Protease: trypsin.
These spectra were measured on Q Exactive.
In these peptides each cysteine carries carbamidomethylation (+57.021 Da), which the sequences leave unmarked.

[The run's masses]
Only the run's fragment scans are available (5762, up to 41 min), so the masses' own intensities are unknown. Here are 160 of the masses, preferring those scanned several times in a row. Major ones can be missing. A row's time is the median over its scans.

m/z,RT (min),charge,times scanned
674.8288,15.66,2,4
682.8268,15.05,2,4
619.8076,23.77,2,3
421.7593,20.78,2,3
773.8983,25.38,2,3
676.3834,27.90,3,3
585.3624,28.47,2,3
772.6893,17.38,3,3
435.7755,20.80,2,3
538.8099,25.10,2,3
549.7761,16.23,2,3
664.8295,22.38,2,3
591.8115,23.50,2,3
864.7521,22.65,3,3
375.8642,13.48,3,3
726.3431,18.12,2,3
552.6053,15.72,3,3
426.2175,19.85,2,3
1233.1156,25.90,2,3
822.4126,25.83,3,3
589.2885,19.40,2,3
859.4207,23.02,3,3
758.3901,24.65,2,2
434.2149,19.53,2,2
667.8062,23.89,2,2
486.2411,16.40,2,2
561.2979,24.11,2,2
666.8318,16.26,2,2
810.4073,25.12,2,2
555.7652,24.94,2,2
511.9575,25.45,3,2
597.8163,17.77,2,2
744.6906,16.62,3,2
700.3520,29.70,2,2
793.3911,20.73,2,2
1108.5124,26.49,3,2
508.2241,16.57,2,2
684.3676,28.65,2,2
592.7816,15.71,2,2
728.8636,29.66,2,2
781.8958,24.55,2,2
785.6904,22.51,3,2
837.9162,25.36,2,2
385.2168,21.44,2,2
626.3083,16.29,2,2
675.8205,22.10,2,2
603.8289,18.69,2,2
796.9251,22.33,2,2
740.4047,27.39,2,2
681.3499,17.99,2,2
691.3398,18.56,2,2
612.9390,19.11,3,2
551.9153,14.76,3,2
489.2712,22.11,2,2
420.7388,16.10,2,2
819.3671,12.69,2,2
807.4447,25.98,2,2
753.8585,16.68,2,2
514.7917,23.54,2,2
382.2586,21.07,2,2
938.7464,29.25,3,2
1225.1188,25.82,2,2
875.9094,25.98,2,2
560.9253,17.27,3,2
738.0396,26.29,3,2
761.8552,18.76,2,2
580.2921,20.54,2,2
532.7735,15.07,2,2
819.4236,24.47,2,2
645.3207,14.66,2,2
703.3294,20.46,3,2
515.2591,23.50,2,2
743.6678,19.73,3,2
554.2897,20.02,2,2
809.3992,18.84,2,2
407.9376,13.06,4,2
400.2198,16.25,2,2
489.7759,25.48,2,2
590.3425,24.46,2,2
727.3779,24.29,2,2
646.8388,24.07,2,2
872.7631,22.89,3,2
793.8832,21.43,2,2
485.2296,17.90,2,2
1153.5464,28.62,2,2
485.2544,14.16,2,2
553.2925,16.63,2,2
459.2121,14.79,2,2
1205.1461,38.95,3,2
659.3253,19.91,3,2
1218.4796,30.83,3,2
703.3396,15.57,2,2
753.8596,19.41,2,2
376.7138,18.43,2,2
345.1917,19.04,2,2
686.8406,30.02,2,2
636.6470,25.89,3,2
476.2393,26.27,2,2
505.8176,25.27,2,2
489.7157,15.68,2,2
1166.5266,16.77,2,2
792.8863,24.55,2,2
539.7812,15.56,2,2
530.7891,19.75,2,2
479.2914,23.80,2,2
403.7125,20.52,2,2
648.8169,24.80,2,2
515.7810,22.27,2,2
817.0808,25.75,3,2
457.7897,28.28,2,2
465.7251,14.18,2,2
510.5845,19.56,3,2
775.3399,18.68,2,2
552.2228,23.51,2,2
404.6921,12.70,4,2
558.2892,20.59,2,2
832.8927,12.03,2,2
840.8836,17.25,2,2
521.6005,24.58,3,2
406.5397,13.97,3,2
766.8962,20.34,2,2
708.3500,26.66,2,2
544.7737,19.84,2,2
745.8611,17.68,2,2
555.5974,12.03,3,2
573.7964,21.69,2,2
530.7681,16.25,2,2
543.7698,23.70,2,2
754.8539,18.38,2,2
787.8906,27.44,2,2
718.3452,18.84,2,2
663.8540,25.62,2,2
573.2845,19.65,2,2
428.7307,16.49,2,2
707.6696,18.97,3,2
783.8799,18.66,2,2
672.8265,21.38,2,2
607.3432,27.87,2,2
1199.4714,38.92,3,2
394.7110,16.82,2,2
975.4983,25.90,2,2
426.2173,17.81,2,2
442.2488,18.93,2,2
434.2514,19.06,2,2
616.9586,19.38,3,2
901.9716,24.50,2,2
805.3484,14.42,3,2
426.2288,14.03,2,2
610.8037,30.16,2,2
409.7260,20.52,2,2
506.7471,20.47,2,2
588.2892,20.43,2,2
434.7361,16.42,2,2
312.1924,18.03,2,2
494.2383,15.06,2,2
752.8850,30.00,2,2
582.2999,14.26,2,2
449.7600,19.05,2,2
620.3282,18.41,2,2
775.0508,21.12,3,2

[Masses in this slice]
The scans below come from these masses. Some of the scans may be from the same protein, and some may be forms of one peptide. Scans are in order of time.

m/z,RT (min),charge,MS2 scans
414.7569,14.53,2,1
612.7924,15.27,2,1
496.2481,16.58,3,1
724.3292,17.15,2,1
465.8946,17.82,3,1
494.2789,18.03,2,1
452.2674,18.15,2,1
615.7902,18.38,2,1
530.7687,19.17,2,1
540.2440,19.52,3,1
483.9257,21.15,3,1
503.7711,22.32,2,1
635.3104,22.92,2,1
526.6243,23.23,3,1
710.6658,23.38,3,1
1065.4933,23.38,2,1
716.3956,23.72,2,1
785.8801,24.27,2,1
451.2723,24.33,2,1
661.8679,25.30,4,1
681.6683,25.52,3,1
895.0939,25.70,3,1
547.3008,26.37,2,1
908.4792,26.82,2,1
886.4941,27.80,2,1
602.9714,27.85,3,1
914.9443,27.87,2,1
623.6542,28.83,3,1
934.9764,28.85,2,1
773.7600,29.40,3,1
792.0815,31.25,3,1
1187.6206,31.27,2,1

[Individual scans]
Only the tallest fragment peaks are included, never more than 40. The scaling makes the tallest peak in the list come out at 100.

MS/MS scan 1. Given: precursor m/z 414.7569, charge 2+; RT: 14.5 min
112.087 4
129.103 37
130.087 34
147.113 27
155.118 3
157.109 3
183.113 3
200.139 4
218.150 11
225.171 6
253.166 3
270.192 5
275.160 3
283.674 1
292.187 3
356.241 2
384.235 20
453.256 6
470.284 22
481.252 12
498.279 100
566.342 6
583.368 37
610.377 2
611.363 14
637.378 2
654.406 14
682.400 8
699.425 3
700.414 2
Ion assignments: 147.113 y1, 218.150 y2, 270.192 b2, 384.235 b3, 498.279 b4, 611.363 b5, 682.400 b6, 129.103 y1-H2O, 130.087 y1-NH3, 200.139 y2-H2O, 253.166 b2-NH3, 481.252 b4-NH3, 356.241 a3, 470.284 a4, 583.368 a5, 654.406 a6, 112.087 imm. R-NH3
Ranking:
1. RLNNIAK | almost certain, 99%

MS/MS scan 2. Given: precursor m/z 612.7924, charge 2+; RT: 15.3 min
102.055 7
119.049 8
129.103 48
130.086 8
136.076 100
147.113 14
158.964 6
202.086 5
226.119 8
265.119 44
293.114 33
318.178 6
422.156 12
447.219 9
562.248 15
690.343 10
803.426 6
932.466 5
Ion assignments: 147.113 y1, 318.178 y3, 447.219 y4, 562.248 y5, 690.343 y6, 803.426 y7, 932.466 y8, 293.114 b2, 422.156 b3, 129.103 y1-H2O, 130.086 y1-NH3, 265.119 a2, 102.055 imm. E, 136.076 imm. Y
Ranking:
1. YEELKDEGNK | almost certain, 99%

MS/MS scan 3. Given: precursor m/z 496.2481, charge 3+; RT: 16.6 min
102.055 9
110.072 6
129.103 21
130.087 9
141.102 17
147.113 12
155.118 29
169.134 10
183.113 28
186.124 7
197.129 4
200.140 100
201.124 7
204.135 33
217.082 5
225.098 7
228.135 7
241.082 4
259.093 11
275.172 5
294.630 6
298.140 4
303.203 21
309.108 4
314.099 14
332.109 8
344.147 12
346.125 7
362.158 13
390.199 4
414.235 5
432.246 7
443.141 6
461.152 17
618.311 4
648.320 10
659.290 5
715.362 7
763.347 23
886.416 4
Ion assignments: 147.113 y1, 275.172 y3, 390.199 y4, 618.311 y6, 715.362 y7, 225.098 b2, 362.158 b3, 294.630 b5 2+, 659.290 b6, 129.103 y1-H2O, 130.087 y1-NH3, 200.140 y2-H2O, 201.124 y2-NH3, 344.147 b3-H2O, 102.055 imm. E, 110.072 imm. H
Ranking:
1. SHHPEALPVEDGAK | almost certain, 99%
Likely interfering peptide: NIDSEEVGK, 2+, precursor 495.74. Ions: 204.135 y2, 228.135 b2, 303.203 y3, 432.246 y4, 648.320 y6, 763.347 y7

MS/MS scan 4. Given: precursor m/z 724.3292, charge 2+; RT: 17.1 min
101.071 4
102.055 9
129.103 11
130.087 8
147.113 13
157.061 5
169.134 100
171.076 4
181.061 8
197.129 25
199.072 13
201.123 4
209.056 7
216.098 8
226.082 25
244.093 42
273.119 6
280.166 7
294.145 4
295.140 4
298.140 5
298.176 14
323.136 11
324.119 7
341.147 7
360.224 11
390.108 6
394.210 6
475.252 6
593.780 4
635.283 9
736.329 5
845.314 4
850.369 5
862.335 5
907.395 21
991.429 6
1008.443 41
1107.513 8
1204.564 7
Ion assignments: 147.113 y1, 360.224 y3, 475.252 y4, 635.283 y5, 736.329 y6, 850.369 y7, 907.395 y8, 1008.443 y9, 1107.513 y10, 1204.564 y11, 244.093 b2, 341.147 b3, 129.103 y1-H2O, 130.087 y1-NH3, 593.780 y11-H2O 2+, 226.082 b2-H2O, 323.136 b3-H2O, 324.119 b3-NH3, 102.055 a1, 216.098 a2, 169.134 int PV-CO, 197.129 int PV, 201.123 int VT, 273.119 int TGN, 280.166 int PVT-H2O, 298.176 int PVT, 390.108 int CDN
Ranking:
1. ENPVTGNTCDNVK | almost certain, 99%

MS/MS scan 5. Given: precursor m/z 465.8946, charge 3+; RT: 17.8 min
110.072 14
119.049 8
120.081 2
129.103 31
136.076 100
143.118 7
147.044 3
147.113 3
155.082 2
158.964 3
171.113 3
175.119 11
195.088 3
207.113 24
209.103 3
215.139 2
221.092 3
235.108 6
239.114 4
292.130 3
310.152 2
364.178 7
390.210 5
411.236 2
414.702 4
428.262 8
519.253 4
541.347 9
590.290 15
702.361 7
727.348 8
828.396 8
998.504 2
Ion assignments: 175.119 y1, 390.210 y3, 519.253 y4, 590.290 y5, 727.348 y6, 364.178 y6 2+, 828.396 y7, 414.702 y7 2+, 998.504 y9, 235.108 b2, 207.113 a2, 143.118 int GI-CO, 171.113 int GI, 209.103 int HA, 215.139 int IT, 221.092 int YG, 239.114 int TH, 292.130 int AYG, 310.152 int THA, 110.072 imm. H, 136.076 imm. Y
Ranking:
1. YAYGITHAESQR | almost certain, 99%

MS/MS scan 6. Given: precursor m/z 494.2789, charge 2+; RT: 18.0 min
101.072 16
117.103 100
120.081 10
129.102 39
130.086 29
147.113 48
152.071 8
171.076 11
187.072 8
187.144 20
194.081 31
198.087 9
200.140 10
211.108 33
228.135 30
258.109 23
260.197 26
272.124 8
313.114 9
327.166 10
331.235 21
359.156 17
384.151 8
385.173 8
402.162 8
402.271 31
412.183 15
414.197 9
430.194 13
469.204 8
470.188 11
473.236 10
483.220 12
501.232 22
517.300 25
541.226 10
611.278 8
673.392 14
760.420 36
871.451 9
Ion assignments: 147.113 y1, 260.197 y2, 331.235 y3, 402.271 y4, 517.300 y5, 673.392 y7, 760.420 y8, 228.135 b2, 129.102 y1-H2O, 130.086 y1-NH3, 871.451 y9-NH3, 211.108 b2-NH3, 200.140 a2, 187.072 int DA, 258.109 int DAA, 272.124 int GVD, 359.156 int SGVD, 101.072 imm. Q
Ranking:
1. VQSGVDAAIK | almost certain, 99%

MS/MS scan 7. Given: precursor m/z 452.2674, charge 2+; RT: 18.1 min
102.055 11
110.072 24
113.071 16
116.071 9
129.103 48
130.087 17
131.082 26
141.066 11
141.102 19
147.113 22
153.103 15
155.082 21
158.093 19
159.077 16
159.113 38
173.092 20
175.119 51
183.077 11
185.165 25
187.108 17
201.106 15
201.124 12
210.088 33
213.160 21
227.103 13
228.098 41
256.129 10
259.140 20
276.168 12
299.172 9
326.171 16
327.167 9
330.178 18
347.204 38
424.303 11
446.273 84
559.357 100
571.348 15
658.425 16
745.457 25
Ion assignments: 175.119 y1, 276.168 y2, 347.204 y3, 446.273 y4, 559.357 y5, 658.425 y6, 745.457 y7, 159.077 b2, 158.093 y1-NH3, 259.140 y2-NH3, 330.178 y3-NH3, 141.066 b2-H2O, 228.098 b3-H2O, 327.167 b4-H2O, 131.082 a2, 155.082 int AT-H2O, 159.113 int SV-CO, 173.092 int AT, 185.165 int VI-CO, 187.108 int SV, 213.160 int VI
Ranking:
1. ASSVIVATR | almost certain, 99%

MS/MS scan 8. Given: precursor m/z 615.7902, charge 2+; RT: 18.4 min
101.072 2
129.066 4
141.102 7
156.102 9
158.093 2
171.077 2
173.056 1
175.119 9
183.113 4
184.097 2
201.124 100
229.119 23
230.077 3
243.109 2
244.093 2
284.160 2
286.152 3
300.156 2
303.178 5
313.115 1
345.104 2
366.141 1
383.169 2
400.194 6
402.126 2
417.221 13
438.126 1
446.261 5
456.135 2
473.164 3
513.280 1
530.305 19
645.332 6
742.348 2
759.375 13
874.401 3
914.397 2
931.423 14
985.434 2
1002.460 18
Ion assignments: 175.119 y1, 303.178 y2, 417.221 y3, 530.305 y4, 645.332 y5, 759.375 y6, 874.401 y7, 931.423 y8, 1002.460 y9, 229.119 b2, 300.156 b3, 158.093 y1-NH3, 286.152 y2-NH3, 400.194 y3-NH3, 513.280 y4-NH3, 742.348 y6-NH3, 914.397 y8-NH3, 985.434 y9-NH3, 201.124 a2, 129.066 int AG, 173.056 int GD, 230.077 int DN, 243.109 int NQ, 244.093 int AGD, 345.104 int DND, 402.126 int GDND, 101.072 imm. Q
Ranking:
1. DIAGDNDINQR | almost certain, 99%

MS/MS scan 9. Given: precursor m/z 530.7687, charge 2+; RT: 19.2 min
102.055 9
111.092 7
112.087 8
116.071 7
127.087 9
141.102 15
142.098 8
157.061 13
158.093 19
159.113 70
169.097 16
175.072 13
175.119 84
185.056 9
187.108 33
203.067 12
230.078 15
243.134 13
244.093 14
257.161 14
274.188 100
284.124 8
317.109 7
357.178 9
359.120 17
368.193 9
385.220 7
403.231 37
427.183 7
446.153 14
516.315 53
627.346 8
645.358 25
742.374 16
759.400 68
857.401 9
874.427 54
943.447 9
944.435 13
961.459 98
Ion assignments: 175.119 y1, 274.188 y2, 403.231 y3, 516.315 y4, 645.358 y5, 759.400 y6, 874.427 y7, 961.459 y8, 187.108 b2, 158.093 y1-NH3, 257.161 y2-NH3, 385.220 y3-H2O, 627.346 y5-H2O, 742.374 y6-NH3, 857.401 y7-NH3, 943.447 y8-H2O, 944.435 y8-NH3, 169.097 b2-H2O, 284.124 b3-H2O, 159.113 a2, 175.072 int SD-CO, 185.056 int SD-H2O, 203.067 int SD, 230.078 int DN, 243.134 int EL, 244.093 int NE, 317.109 int SDN, 357.178 int NEL, 359.120 int DNE, 446.153 int SDNE, 102.055 imm. E, 112.087 imm. R-NH3
Ranking:
1. VSDNELEVR | almost certain, 99%

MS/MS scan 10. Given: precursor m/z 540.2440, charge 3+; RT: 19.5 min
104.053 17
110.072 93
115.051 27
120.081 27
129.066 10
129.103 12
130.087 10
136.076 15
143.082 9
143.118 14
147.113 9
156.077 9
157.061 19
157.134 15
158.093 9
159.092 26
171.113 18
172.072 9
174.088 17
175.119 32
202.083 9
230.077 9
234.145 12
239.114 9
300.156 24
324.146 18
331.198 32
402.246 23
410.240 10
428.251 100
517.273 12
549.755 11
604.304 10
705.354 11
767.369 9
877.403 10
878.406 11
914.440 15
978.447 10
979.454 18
Ion assignments: 147.113 y1, 234.145 y2, 331.198 y3, 428.251 y4, 767.369 y7, 914.440 y8, 171.113 b2, 129.103 y1-H2O, 130.087 y1-NH3, 410.240 y4-H2O, 143.118 a2, 115.051 int GG, 172.072 int GGG, 230.077 int GGD, 104.053 imm. M, 110.072 imm. H, 120.081 imm. F
Ranking:
1. LGGGDSSMFDSHPPSK | highly likely, 90%
Likely interfering peptide: NSLWHTGDTSDQVR, 3+, precursor 539.25. Ions: 175.119 y1, 202.083 b2, 402.246 y3, 517.273 y4, 604.304 y5, 705.354 y6, 877.403 y8, 978.447 y9

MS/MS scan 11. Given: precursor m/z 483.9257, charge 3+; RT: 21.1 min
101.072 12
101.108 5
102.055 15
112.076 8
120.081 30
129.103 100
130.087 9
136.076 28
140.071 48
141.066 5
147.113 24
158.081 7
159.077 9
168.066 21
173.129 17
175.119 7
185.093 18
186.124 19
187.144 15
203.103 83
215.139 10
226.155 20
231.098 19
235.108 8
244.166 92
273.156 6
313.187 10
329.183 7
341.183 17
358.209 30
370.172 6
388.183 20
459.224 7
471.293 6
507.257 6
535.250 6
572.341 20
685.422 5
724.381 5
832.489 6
Ion assignments: 147.113 y1, 244.166 y2, 358.209 y3, 471.293 y4, 572.341 y5, 685.422 y6, 832.489 y7, 231.098 b2, 129.103 y1-H2O, 130.087 y1-NH3, 226.155 y2-H2O, 341.183 y3-NH3, 203.103 a2, 186.124 int GK, 187.144 int LT-CO, 215.139 int LT, 273.156 int SGK, 329.183 int TIN, 388.183 int SGKD, 101.108 imm. K, 102.055 imm. E, 120.081 imm. F
Ranking:
1. TESGKDFLTINPK | almost certain, 99%

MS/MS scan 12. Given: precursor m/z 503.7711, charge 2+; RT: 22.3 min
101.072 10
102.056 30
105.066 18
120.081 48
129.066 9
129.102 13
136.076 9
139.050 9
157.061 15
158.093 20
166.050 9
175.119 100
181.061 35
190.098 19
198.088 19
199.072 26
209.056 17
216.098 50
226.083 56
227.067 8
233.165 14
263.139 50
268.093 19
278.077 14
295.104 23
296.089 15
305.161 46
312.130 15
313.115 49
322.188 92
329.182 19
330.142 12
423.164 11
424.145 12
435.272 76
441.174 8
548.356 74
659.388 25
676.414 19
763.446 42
Ion assignments: 175.119 y1, 322.188 y2, 435.272 y3, 548.356 y4, 676.414 y5, 763.446 y6, 158.093 y1-NH3, 305.161 y2-NH3, 659.388 y5-NH3, 226.083 b2-H2O, 227.067 b2-NH3, 313.115 b3-H2O, 441.174 b4-H2O, 102.056 a1, 216.098 a2, 312.130 int NSQ-H2O, 329.182 int SQL, 330.142 int NSQ, 101.072 imm. Q, 120.081 imm. F
Ranking:
1. ENSQLIFR | almost certain, 99%

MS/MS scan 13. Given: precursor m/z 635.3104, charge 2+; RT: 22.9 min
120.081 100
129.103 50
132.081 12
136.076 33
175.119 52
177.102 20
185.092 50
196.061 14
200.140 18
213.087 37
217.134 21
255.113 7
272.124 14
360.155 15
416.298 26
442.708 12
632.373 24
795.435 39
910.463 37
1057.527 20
Ion assignments: 175.119 y1, 416.298 y3, 632.373 y5, 795.435 y6, 910.463 y7, 1057.527 y8, 213.087 b2, 360.155 b3, 185.092 a2, 120.081 imm. F, 136.076 imm. Y
Ranking:
1. DPFDYTDLKR | almost certain, 99%

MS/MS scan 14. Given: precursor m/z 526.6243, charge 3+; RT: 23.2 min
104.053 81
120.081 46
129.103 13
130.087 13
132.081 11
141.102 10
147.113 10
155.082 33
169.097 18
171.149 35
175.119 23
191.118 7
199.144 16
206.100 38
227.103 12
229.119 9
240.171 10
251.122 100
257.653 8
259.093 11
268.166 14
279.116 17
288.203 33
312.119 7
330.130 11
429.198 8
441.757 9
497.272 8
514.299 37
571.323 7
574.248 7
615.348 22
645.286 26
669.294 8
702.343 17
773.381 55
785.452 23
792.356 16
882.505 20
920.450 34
Ion assignments: 175.119 y1, 288.203 y2, 514.299 y4, 257.653 y4 2+, 615.348 y5, 785.452 y7, 882.505 y8, 441.757 y8 2+, 199.144 b2, 497.272 y4-NH3, 171.149 a2, 268.166 int PGI, 312.119 int EEA-H2O, 330.130 int EEA, 429.198 int VEEA
Ranking:
1. VVEEAPAPGITPEIR | almost certain, 99%

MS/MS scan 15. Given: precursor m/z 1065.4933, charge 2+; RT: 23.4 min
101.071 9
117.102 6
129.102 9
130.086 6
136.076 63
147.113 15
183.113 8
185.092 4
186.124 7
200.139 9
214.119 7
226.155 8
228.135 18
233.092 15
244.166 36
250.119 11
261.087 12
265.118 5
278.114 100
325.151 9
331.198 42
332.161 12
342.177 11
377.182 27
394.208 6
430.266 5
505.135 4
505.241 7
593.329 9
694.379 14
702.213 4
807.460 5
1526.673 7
Ion assignments: 147.113 y1, 244.166 y2, 331.198 y3, 430.266 y4, 593.329 y5, 694.379 y6, 807.460 y7, 1526.673 y13, 278.114 b2, 377.182 b3, 505.241 b4, 129.102 y1-H2O, 130.086 y1-NH3, 226.155 y2-H2O, 261.087 b2-NH3, 250.119 a2, 185.092 int SP, 186.124 int NV-CO, 200.139 int VQ-CO, 214.119 int NV, 228.135 int VQ, 265.118 int TY, 342.177 int NVQ, 505.135 int NCDD, 101.071 imm. Q, 136.076 imm. Y
Ranking:
1. YNVQVNCDDNTITYVSPK | almost certain, 99%

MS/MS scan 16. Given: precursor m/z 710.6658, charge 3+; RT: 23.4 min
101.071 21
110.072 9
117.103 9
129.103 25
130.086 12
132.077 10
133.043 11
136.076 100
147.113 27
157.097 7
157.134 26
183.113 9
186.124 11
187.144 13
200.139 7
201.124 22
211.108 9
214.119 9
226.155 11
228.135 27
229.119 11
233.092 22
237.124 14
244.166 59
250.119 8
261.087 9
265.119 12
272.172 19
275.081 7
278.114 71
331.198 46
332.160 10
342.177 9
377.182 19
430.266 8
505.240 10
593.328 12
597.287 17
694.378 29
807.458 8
Same neutral mass as scan 15, at another charge and at about the same time. The peaks in common include scan 15's b4, y1, y2, y3, y4, y5, y6 and y7.
Ion assignments: 147.113 y1, 244.166 y2, 331.198 y3, 430.266 y4, 593.328 y5, 694.378 y6, 807.458 y7, 278.114 b2, 377.182 b3, 505.240 b4, 129.103 y1-H2O, 130.086 y1-NH3, 226.155 y2-H2O, 157.097 y3-H2O 2+, 261.087 b2-NH3, 250.119 a2, 186.124 int NV-CO, 200.139 int VQ-CO, 214.119 int NV, 228.135 int VQ, 237.124 int TY-CO, 265.119 int TY, 275.081 int NC, 342.177 int NVQ, 101.071 imm. Q, 133.043 imm. C(cam), 136.076 imm. Y
Ranking:
1. YNVQVNCDDNTITYVSPK | almost certain, 99%

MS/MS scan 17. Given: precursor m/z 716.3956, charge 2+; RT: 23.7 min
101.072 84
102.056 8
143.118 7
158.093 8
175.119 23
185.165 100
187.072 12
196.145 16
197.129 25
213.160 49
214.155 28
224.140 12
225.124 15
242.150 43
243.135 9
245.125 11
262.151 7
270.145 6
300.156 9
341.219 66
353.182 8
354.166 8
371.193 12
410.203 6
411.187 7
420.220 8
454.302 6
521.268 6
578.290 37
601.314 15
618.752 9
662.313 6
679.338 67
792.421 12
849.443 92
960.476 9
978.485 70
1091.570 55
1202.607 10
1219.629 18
Ion assignments: 175.119 y1, 262.151 y2, 420.220 y4, 521.268 y5, 578.290 y6, 679.338 y7, 792.421 y8, 849.443 y9, 978.485 y10, 1091.570 y11, 1219.629 y12, 213.160 b2, 341.219 b3, 454.302 b4, 158.093 y1-NH3, 245.125 y2-NH3, 662.313 y7-NH3, 960.476 y10-H2O, 1202.607 y12-NH3, 601.314 y12-H2O 2+, 185.165 a2, 187.072 int EG, 214.155 int IQ-CO, 225.124 int LE-H2O, 242.150 int IQ, 243.135 int LE, 300.156 int LEG, 353.182 int QLE-H2O, 371.193 int QLE, 101.072 imm. Q, 102.056 imm. E
Ranking:
1. VIQLEGITGTSASR | almost certain, 99%

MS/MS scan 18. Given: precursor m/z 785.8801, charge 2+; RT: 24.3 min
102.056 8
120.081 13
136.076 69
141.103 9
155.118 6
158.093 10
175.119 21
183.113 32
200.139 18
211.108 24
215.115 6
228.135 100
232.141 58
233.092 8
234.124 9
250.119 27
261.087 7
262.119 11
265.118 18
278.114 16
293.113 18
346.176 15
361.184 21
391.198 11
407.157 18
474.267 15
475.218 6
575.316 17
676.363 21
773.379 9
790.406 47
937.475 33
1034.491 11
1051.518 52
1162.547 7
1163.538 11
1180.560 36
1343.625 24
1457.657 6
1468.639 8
Ion assignments: 175.119 y1, 232.141 y2, 361.184 y3, 474.267 y4, 575.316 y5, 676.363 y6, 790.406 y7, 937.475 y8, 1051.518 y9, 1180.560 y10, 1343.625 y11, 1457.657 y12, 228.135 b2, 391.198 b3, 158.093 y1-NH3, 215.115 y2-NH3, 773.379 y7-NH3, 1034.491 y9-NH3, 1162.547 y10-H2O, 1163.538 y10-NH3, 211.108 b2-NH3, 200.139 a2, 234.124 int NF-CO, 250.119 int NY-CO, 262.119 int NF, 265.118 int YE-CO, 278.114 int NY, 293.113 int YE, 407.157 int NYE, 102.056 imm. E, 120.081 imm. F, 136.076 imm. Y
Ranking:
1. INYENFNTTLEGR | almost certain, 99%

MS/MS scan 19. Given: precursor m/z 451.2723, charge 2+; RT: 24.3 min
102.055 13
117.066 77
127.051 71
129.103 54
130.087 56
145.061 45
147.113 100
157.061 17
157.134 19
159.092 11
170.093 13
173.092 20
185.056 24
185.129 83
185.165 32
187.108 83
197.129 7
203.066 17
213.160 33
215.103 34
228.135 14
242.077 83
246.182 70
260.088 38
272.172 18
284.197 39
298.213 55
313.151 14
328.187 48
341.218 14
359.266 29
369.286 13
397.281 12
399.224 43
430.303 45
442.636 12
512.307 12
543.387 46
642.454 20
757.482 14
Ion assignments: 147.113 y1, 246.182 y2, 359.266 y3, 430.303 y4, 543.387 y5, 642.454 y6, 757.482 y7, 145.061 b2, 260.088 b3, 129.103 y1-H2O, 130.087 y1-NH3, 127.051 b2-H2O, 242.077 b3-H2O, 117.066 a2, 157.134 int LA-CO, 185.056 int SD-H2O, 185.129 int LA, 185.165 int VL-CO, 187.108 int DV-CO, 203.066 int SD, 213.160 int VL, 215.103 int DV, 284.197 int VLA, 298.213 int LAL, 328.187 int DVL, 397.281 int VLAL, 399.224 int DVLA
Ranking:
1. GSDVLALVK | almost certain, 99%

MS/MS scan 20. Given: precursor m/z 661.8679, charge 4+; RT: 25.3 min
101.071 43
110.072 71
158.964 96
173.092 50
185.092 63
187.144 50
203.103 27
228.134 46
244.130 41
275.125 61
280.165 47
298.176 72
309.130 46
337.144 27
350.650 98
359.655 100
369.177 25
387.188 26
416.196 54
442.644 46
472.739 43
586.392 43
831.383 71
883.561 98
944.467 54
Ion assignments: 586.392 y5, 883.561 y8, 275.125 b2, 309.130 b5 2+, 359.655 b6 2+, 831.383 b7, 416.196 b7 2+, 944.467 b8, 472.739 b8 2+, 350.650 b6-H2O 2+, 173.092 int AT, 185.092 int TT-H2O, 203.103 int TT, 228.134 int IN, 280.165 int PTV-H2O, 298.176 int PTV, 101.071 imm. Q, 110.072 imm. H
Ranking:
1. HHNNNTLITTTTIQATPTVINLVK | highly likely, 90%

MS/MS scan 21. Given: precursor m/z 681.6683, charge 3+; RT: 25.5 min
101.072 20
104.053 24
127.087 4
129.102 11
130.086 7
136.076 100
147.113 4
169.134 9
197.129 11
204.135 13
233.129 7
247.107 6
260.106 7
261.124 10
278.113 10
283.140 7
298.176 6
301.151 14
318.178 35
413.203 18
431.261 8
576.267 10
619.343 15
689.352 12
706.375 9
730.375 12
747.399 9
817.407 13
Ion assignments: 147.113 y1, 204.135 y2, 318.178 y3, 431.261 y4, 619.343 y6, 747.399 y7, 261.124 b2, 576.267 b5, 689.352 b6, 817.407 b7, 129.102 y1-H2O, 130.086 y1-NH3, 301.151 y3-NH3, 730.375 y7-NH3, 233.129 a2, 169.134 int PV-CO, 197.129 int PV, 260.106 int MQ, 278.113 int YN, 298.176 int PVT, 413.203 int PVTD, 101.072 imm. Q, 104.053 imm. M, 136.076 imm. Y
Ranking:
1. YPVTDLQYNAMQSTINGK | almost certain, 99%

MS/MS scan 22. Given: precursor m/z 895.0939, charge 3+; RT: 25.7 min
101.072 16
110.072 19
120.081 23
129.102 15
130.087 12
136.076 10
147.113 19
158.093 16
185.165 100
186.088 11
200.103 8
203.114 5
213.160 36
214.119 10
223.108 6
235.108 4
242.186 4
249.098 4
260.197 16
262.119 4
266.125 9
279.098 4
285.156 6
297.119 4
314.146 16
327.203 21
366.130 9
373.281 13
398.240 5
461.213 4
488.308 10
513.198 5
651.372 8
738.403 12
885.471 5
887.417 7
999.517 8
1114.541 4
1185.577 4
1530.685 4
Ion assignments: 147.113 y1, 260.197 y2, 373.281 y3, 488.308 y4, 651.372 y5, 738.403 y6, 885.471 y7, 999.517 y8, 1114.541 y9, 1185.577 y10, 1530.685 y13, 213.160 b2, 327.203 b3, 398.240 b4, 129.102 y1-H2O, 130.087 y1-NH3, 242.186 y2-H2O, 185.165 a2, 158.093 int NA-CO, 186.088 int NA, 200.103 int AQ, 214.119 int VN, 235.108 int FS, 262.119 int NF, 266.125 int QH, 279.098 int YD, 285.156 int VNA, 314.146 int NAQ, 366.130 int SYD, 461.213 int NAQF, 513.198 int FSYD, 101.072 imm. Q, 110.072 imm. H, 120.081 imm. F, 136.076 imm. Y
Ranking:
1. LVNAQFSQHQESEADNFSYDLLK | almost certain, 99%

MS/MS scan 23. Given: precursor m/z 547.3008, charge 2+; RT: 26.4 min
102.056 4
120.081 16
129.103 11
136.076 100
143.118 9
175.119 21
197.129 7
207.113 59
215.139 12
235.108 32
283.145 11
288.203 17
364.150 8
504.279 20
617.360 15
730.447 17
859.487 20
Ion assignments: 175.119 y1, 288.203 y2, 504.279 y4, 617.360 y5, 730.447 y6, 859.487 y7, 235.108 b2, 364.150 b3, 207.113 a2, 102.056 imm. E, 136.076 imm. Y
Ranking:
1. AYELLSELR | almost certain, 99%

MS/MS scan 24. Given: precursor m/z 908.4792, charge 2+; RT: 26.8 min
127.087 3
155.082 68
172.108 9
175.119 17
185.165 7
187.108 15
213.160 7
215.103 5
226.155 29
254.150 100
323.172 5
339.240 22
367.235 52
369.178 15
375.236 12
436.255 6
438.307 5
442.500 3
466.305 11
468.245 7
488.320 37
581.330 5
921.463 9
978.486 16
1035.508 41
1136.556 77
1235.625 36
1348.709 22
Ion assignments: 175.119 y1, 375.236 y3, 488.320 y4, 921.463 y9, 978.486 y10, 1035.508 y11, 1136.556 y12, 1235.625 y13, 1348.709 y14, 215.103 b2, 369.178 b4, 468.245 b5, 581.330 b6, 187.108 a2, 127.087 int PG-CO, 155.082 int PG, 185.165 int VL-CO, 213.160 int VL, 254.150 int VPG, 367.235 int PGVL, 466.305 int PGVLV
Ranking:
1. DVPGVLVTGGGSSSDISIR | almost certain, 99%

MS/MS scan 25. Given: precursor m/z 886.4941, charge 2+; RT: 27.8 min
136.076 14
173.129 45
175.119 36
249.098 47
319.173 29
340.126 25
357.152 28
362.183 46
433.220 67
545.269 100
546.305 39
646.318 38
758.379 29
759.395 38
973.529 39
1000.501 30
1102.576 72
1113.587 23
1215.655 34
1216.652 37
Ion assignments: 175.119 y1, 758.379 y6, 1000.501 y8, 1113.587 y9, 249.098 b2, 362.183 b3, 433.220 b4, 546.305 b5
Ranking:
1. (pyro)-QHLALLLLEPDDQKR | almost certain, 99%
Likely interfering peptide: SLNNQIETLLTPEGSR, 2+, precursor 886.46. Ions: 319.173 y3, 545.269 y5, 646.318 y6, 759.395 y7, 973.529 y9, 1102.576 y10, 1215.655 y11

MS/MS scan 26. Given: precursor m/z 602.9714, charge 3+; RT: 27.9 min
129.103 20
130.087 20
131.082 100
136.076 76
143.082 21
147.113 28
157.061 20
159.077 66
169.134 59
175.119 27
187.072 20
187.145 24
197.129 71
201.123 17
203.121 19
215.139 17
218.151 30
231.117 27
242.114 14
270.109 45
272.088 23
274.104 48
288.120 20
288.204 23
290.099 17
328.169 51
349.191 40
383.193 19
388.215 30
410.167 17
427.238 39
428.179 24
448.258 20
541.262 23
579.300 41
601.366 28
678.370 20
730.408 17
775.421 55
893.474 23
Ion assignments: 147.113 y1, 218.151 y2, 349.191 y3, 448.258 y4, 579.300 y5, 678.370 y6, 775.421 y7, 388.215 y7 2+, 159.077 b2, 274.104 b3, 129.103 y1-H2O, 130.087 y1-NH3, 201.123 y2-NH3, 428.179 b5-H2O, 541.262 b6-H2O, 131.082 a2, 169.134 int PV-CO, 187.072 int AD, 187.145 int TL-CO, 197.129 int PV, 203.121 int VM-CO, 215.139 int TL, 231.117 int VM, 270.109 int DAT-H2O, 272.088 int SSD-H2O, 288.120 int DAT, 290.099 int SSD, 328.169 int PVM, 383.193 int DAPV, 427.238 int PVMV
Ranking:
1. SADATLLSSDAPVMVMAK | almost certain, 99%

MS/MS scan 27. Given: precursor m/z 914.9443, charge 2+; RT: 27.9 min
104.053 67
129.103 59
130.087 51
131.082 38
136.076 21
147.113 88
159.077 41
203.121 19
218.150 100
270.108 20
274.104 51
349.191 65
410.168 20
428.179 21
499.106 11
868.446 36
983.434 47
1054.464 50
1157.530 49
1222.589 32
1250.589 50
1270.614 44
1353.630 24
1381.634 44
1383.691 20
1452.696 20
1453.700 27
Compared with scan 26, this peptide measures about 21.98 Da heavier. Shared peaks include that scan's b2, b3, y1, y2 and y3.
Ion assignments: 147.113 y1, 218.150 y2, 349.191 y3, 1157.530 y11, 1270.614 y12, 1383.691 y13, 159.077 b2, 274.104 b3, 983.434 b10, 1054.464 b11, 1250.589 b13, 1381.634 b14, 129.103 y1-H2O, 130.087 y1-NH3, 428.179 b5-H2O, 131.082 a2, 1222.589 a13, 1353.630 a14, 104.053 imm. M
Ranking:
1. SADATLLSSDAPVMVMAK, carrying a sodium ion in place of a proton (+21.982 Da) at an undetermined site | highly likely, 90%

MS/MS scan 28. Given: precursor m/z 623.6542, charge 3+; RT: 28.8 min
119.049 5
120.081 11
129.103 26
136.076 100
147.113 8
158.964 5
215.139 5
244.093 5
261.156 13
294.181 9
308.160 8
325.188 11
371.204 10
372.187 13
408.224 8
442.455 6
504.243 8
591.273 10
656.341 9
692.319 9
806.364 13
Ion assignments: 147.113 y1, 261.156 y2, 504.243 y4, 591.273 y5, 692.319 y6, 806.364 y7, 325.188 b3, 129.103 y1-H2O, 371.204 y3-H2O, 372.187 y3-NH3, 308.160 b3-NH3, 408.224 b4-H2O, 656.341 b6-H2O, 215.139 int LT, 244.093 int DQ, 120.081 imm. F, 136.076 imm. Y
Ranking:
1. NPLTFTLLYNTSDQNK | highly likely, 90%

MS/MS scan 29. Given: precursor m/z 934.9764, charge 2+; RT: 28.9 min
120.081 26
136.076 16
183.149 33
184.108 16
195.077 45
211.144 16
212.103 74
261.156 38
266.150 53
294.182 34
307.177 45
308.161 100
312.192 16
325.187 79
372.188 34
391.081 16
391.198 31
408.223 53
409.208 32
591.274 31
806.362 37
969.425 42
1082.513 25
The same neutral mass as scan 28, in a different charge state and at about the same time. Shared peaks include scan 28's b3, y2, y5 and y7.
Ion assignments: 261.156 y2, 591.274 y5, 806.362 y7, 969.425 y8, 1082.513 y9, 212.103 b2, 325.187 b3, 372.188 y3-NH3, 195.077 b2-NH3, 307.177 b3-H2O, 308.161 b3-NH3, 408.223 b4-H2O, 409.208 b4-NH3, 184.108 a2, 183.149 int PL-CO, 211.144 int PL, 294.182 int PLT-H2O, 312.192 int PLT, 391.198 int LYN, 120.081 imm. F, 136.076 imm. Y
Ranking:
1. NPLTFTLLYNTSDQNK | highly likely, 90%

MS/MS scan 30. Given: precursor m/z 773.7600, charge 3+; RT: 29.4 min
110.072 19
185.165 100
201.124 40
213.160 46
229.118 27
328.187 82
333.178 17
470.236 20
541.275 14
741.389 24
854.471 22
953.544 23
Ion assignments: 333.178 y3, 470.236 y4, 541.275 y5, 741.389 y7, 854.471 y8, 953.544 y9, 213.160 b2, 328.187 b3, 185.165 a2, 201.124 int LS, 229.118 int ID, 110.072 imm. H
Ranking:
1. VIDIIEGAVNNEVVLSLAHGEK | highly likely, 90%

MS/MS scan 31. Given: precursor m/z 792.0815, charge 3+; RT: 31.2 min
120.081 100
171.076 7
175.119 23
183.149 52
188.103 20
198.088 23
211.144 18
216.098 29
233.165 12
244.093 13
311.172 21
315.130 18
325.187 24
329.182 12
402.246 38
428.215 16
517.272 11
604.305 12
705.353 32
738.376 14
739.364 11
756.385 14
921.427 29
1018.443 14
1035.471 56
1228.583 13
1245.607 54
Ion assignments: 175.119 y1, 402.246 y3, 517.272 y4, 604.305 y5, 705.353 y6, 921.427 y8, 1035.471 y9, 1245.607 y11, 216.098 b2, 329.182 b3, 756.385 b7, 1018.443 y9-NH3, 1228.583 y11-NH3, 198.088 b2-H2O, 311.172 b3-H2O, 738.376 b7-H2O, 739.364 b7-NH3, 188.103 a2, 183.149 int LP-CO, 211.144 int LP, 244.093 int DQ, 315.130 int DQA, 325.187 int PIN, 428.215 int IDQA, 120.081 imm. F
Ranking:
1. NTIIDQAIFLPINSETSDINR | almost certain, 99%

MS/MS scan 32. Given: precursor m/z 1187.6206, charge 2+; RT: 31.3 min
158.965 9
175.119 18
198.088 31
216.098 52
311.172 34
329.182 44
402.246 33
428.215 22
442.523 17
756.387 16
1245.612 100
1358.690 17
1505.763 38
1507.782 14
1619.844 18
The same neutral mass as scan 31, at another charge and at about the same time. Recurring here: scan 31's b2, b3, b7, y1, y3 and y11.
Ion assignments: 175.119 y1, 402.246 y3, 1245.612 y11, 1358.690 y12, 1505.763 y13, 216.098 b2, 329.182 b3, 756.387 b7, 198.088 b2-H2O, 311.172 b3-H2O, 428.215 int IDQA
Ranking:
1. NTIIDQAIFLPINSETSDINR | highly likely, 90%

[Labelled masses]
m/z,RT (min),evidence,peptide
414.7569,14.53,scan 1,RLNNIAK
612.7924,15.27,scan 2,YEELKDEGNK
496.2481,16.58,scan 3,SHHPEALPVEDGAK
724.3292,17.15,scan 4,ENPVTGNTCDNVK
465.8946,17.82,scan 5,YAYGITHAESQR
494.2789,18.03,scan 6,VQSGVDAAIK
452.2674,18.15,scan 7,ASSVIVATR
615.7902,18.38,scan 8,DIAGDNDINQR
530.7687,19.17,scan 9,VSDNELEVR
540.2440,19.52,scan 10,LGGGDSSMFDSHPPSK
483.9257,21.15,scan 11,TESGKDFLTINPK
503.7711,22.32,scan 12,ENSQLIFR
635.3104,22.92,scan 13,DPFDYTDLKR
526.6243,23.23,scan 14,VVEEAPAPGITPEIR
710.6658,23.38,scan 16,YNVQVNCDDNTITYVSPK
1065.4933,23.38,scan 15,YNVQVNCDDNTITYVSPK
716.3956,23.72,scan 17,VIQLEGITGTSASR
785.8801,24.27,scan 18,INYENFNTTLEGR
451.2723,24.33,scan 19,GSDVLALVK
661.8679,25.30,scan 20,HHNNNTLITTTTIQATPTVINLVK
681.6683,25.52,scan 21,YPVTDLQYNAMQSTINGK
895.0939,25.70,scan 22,LVNAQFSQHQESEADNFSYDLLK
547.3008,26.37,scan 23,AYELLSELR
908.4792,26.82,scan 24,DVPGVLVTGGGSSSDISIR
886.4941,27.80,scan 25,(pyro)-QHLALLLLEPDDQKR
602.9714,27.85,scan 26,SADATLLSSDAPVMVMAK
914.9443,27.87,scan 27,"SADATLLSSDAPVMVMAK and a sodium ion in place of a proton (+21.982 Da), position not fixed by the fragments"
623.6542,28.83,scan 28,NPLTFTLLYNTSDQNK
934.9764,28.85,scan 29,NPLTFTLLYNTSDQNK
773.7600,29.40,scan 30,VIDIIEGAVNNEVVLSLAHGEK
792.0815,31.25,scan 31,NTIIDQAIFLPINSETSDINR
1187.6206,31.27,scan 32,NTIIDQAIFLPINSETSDINR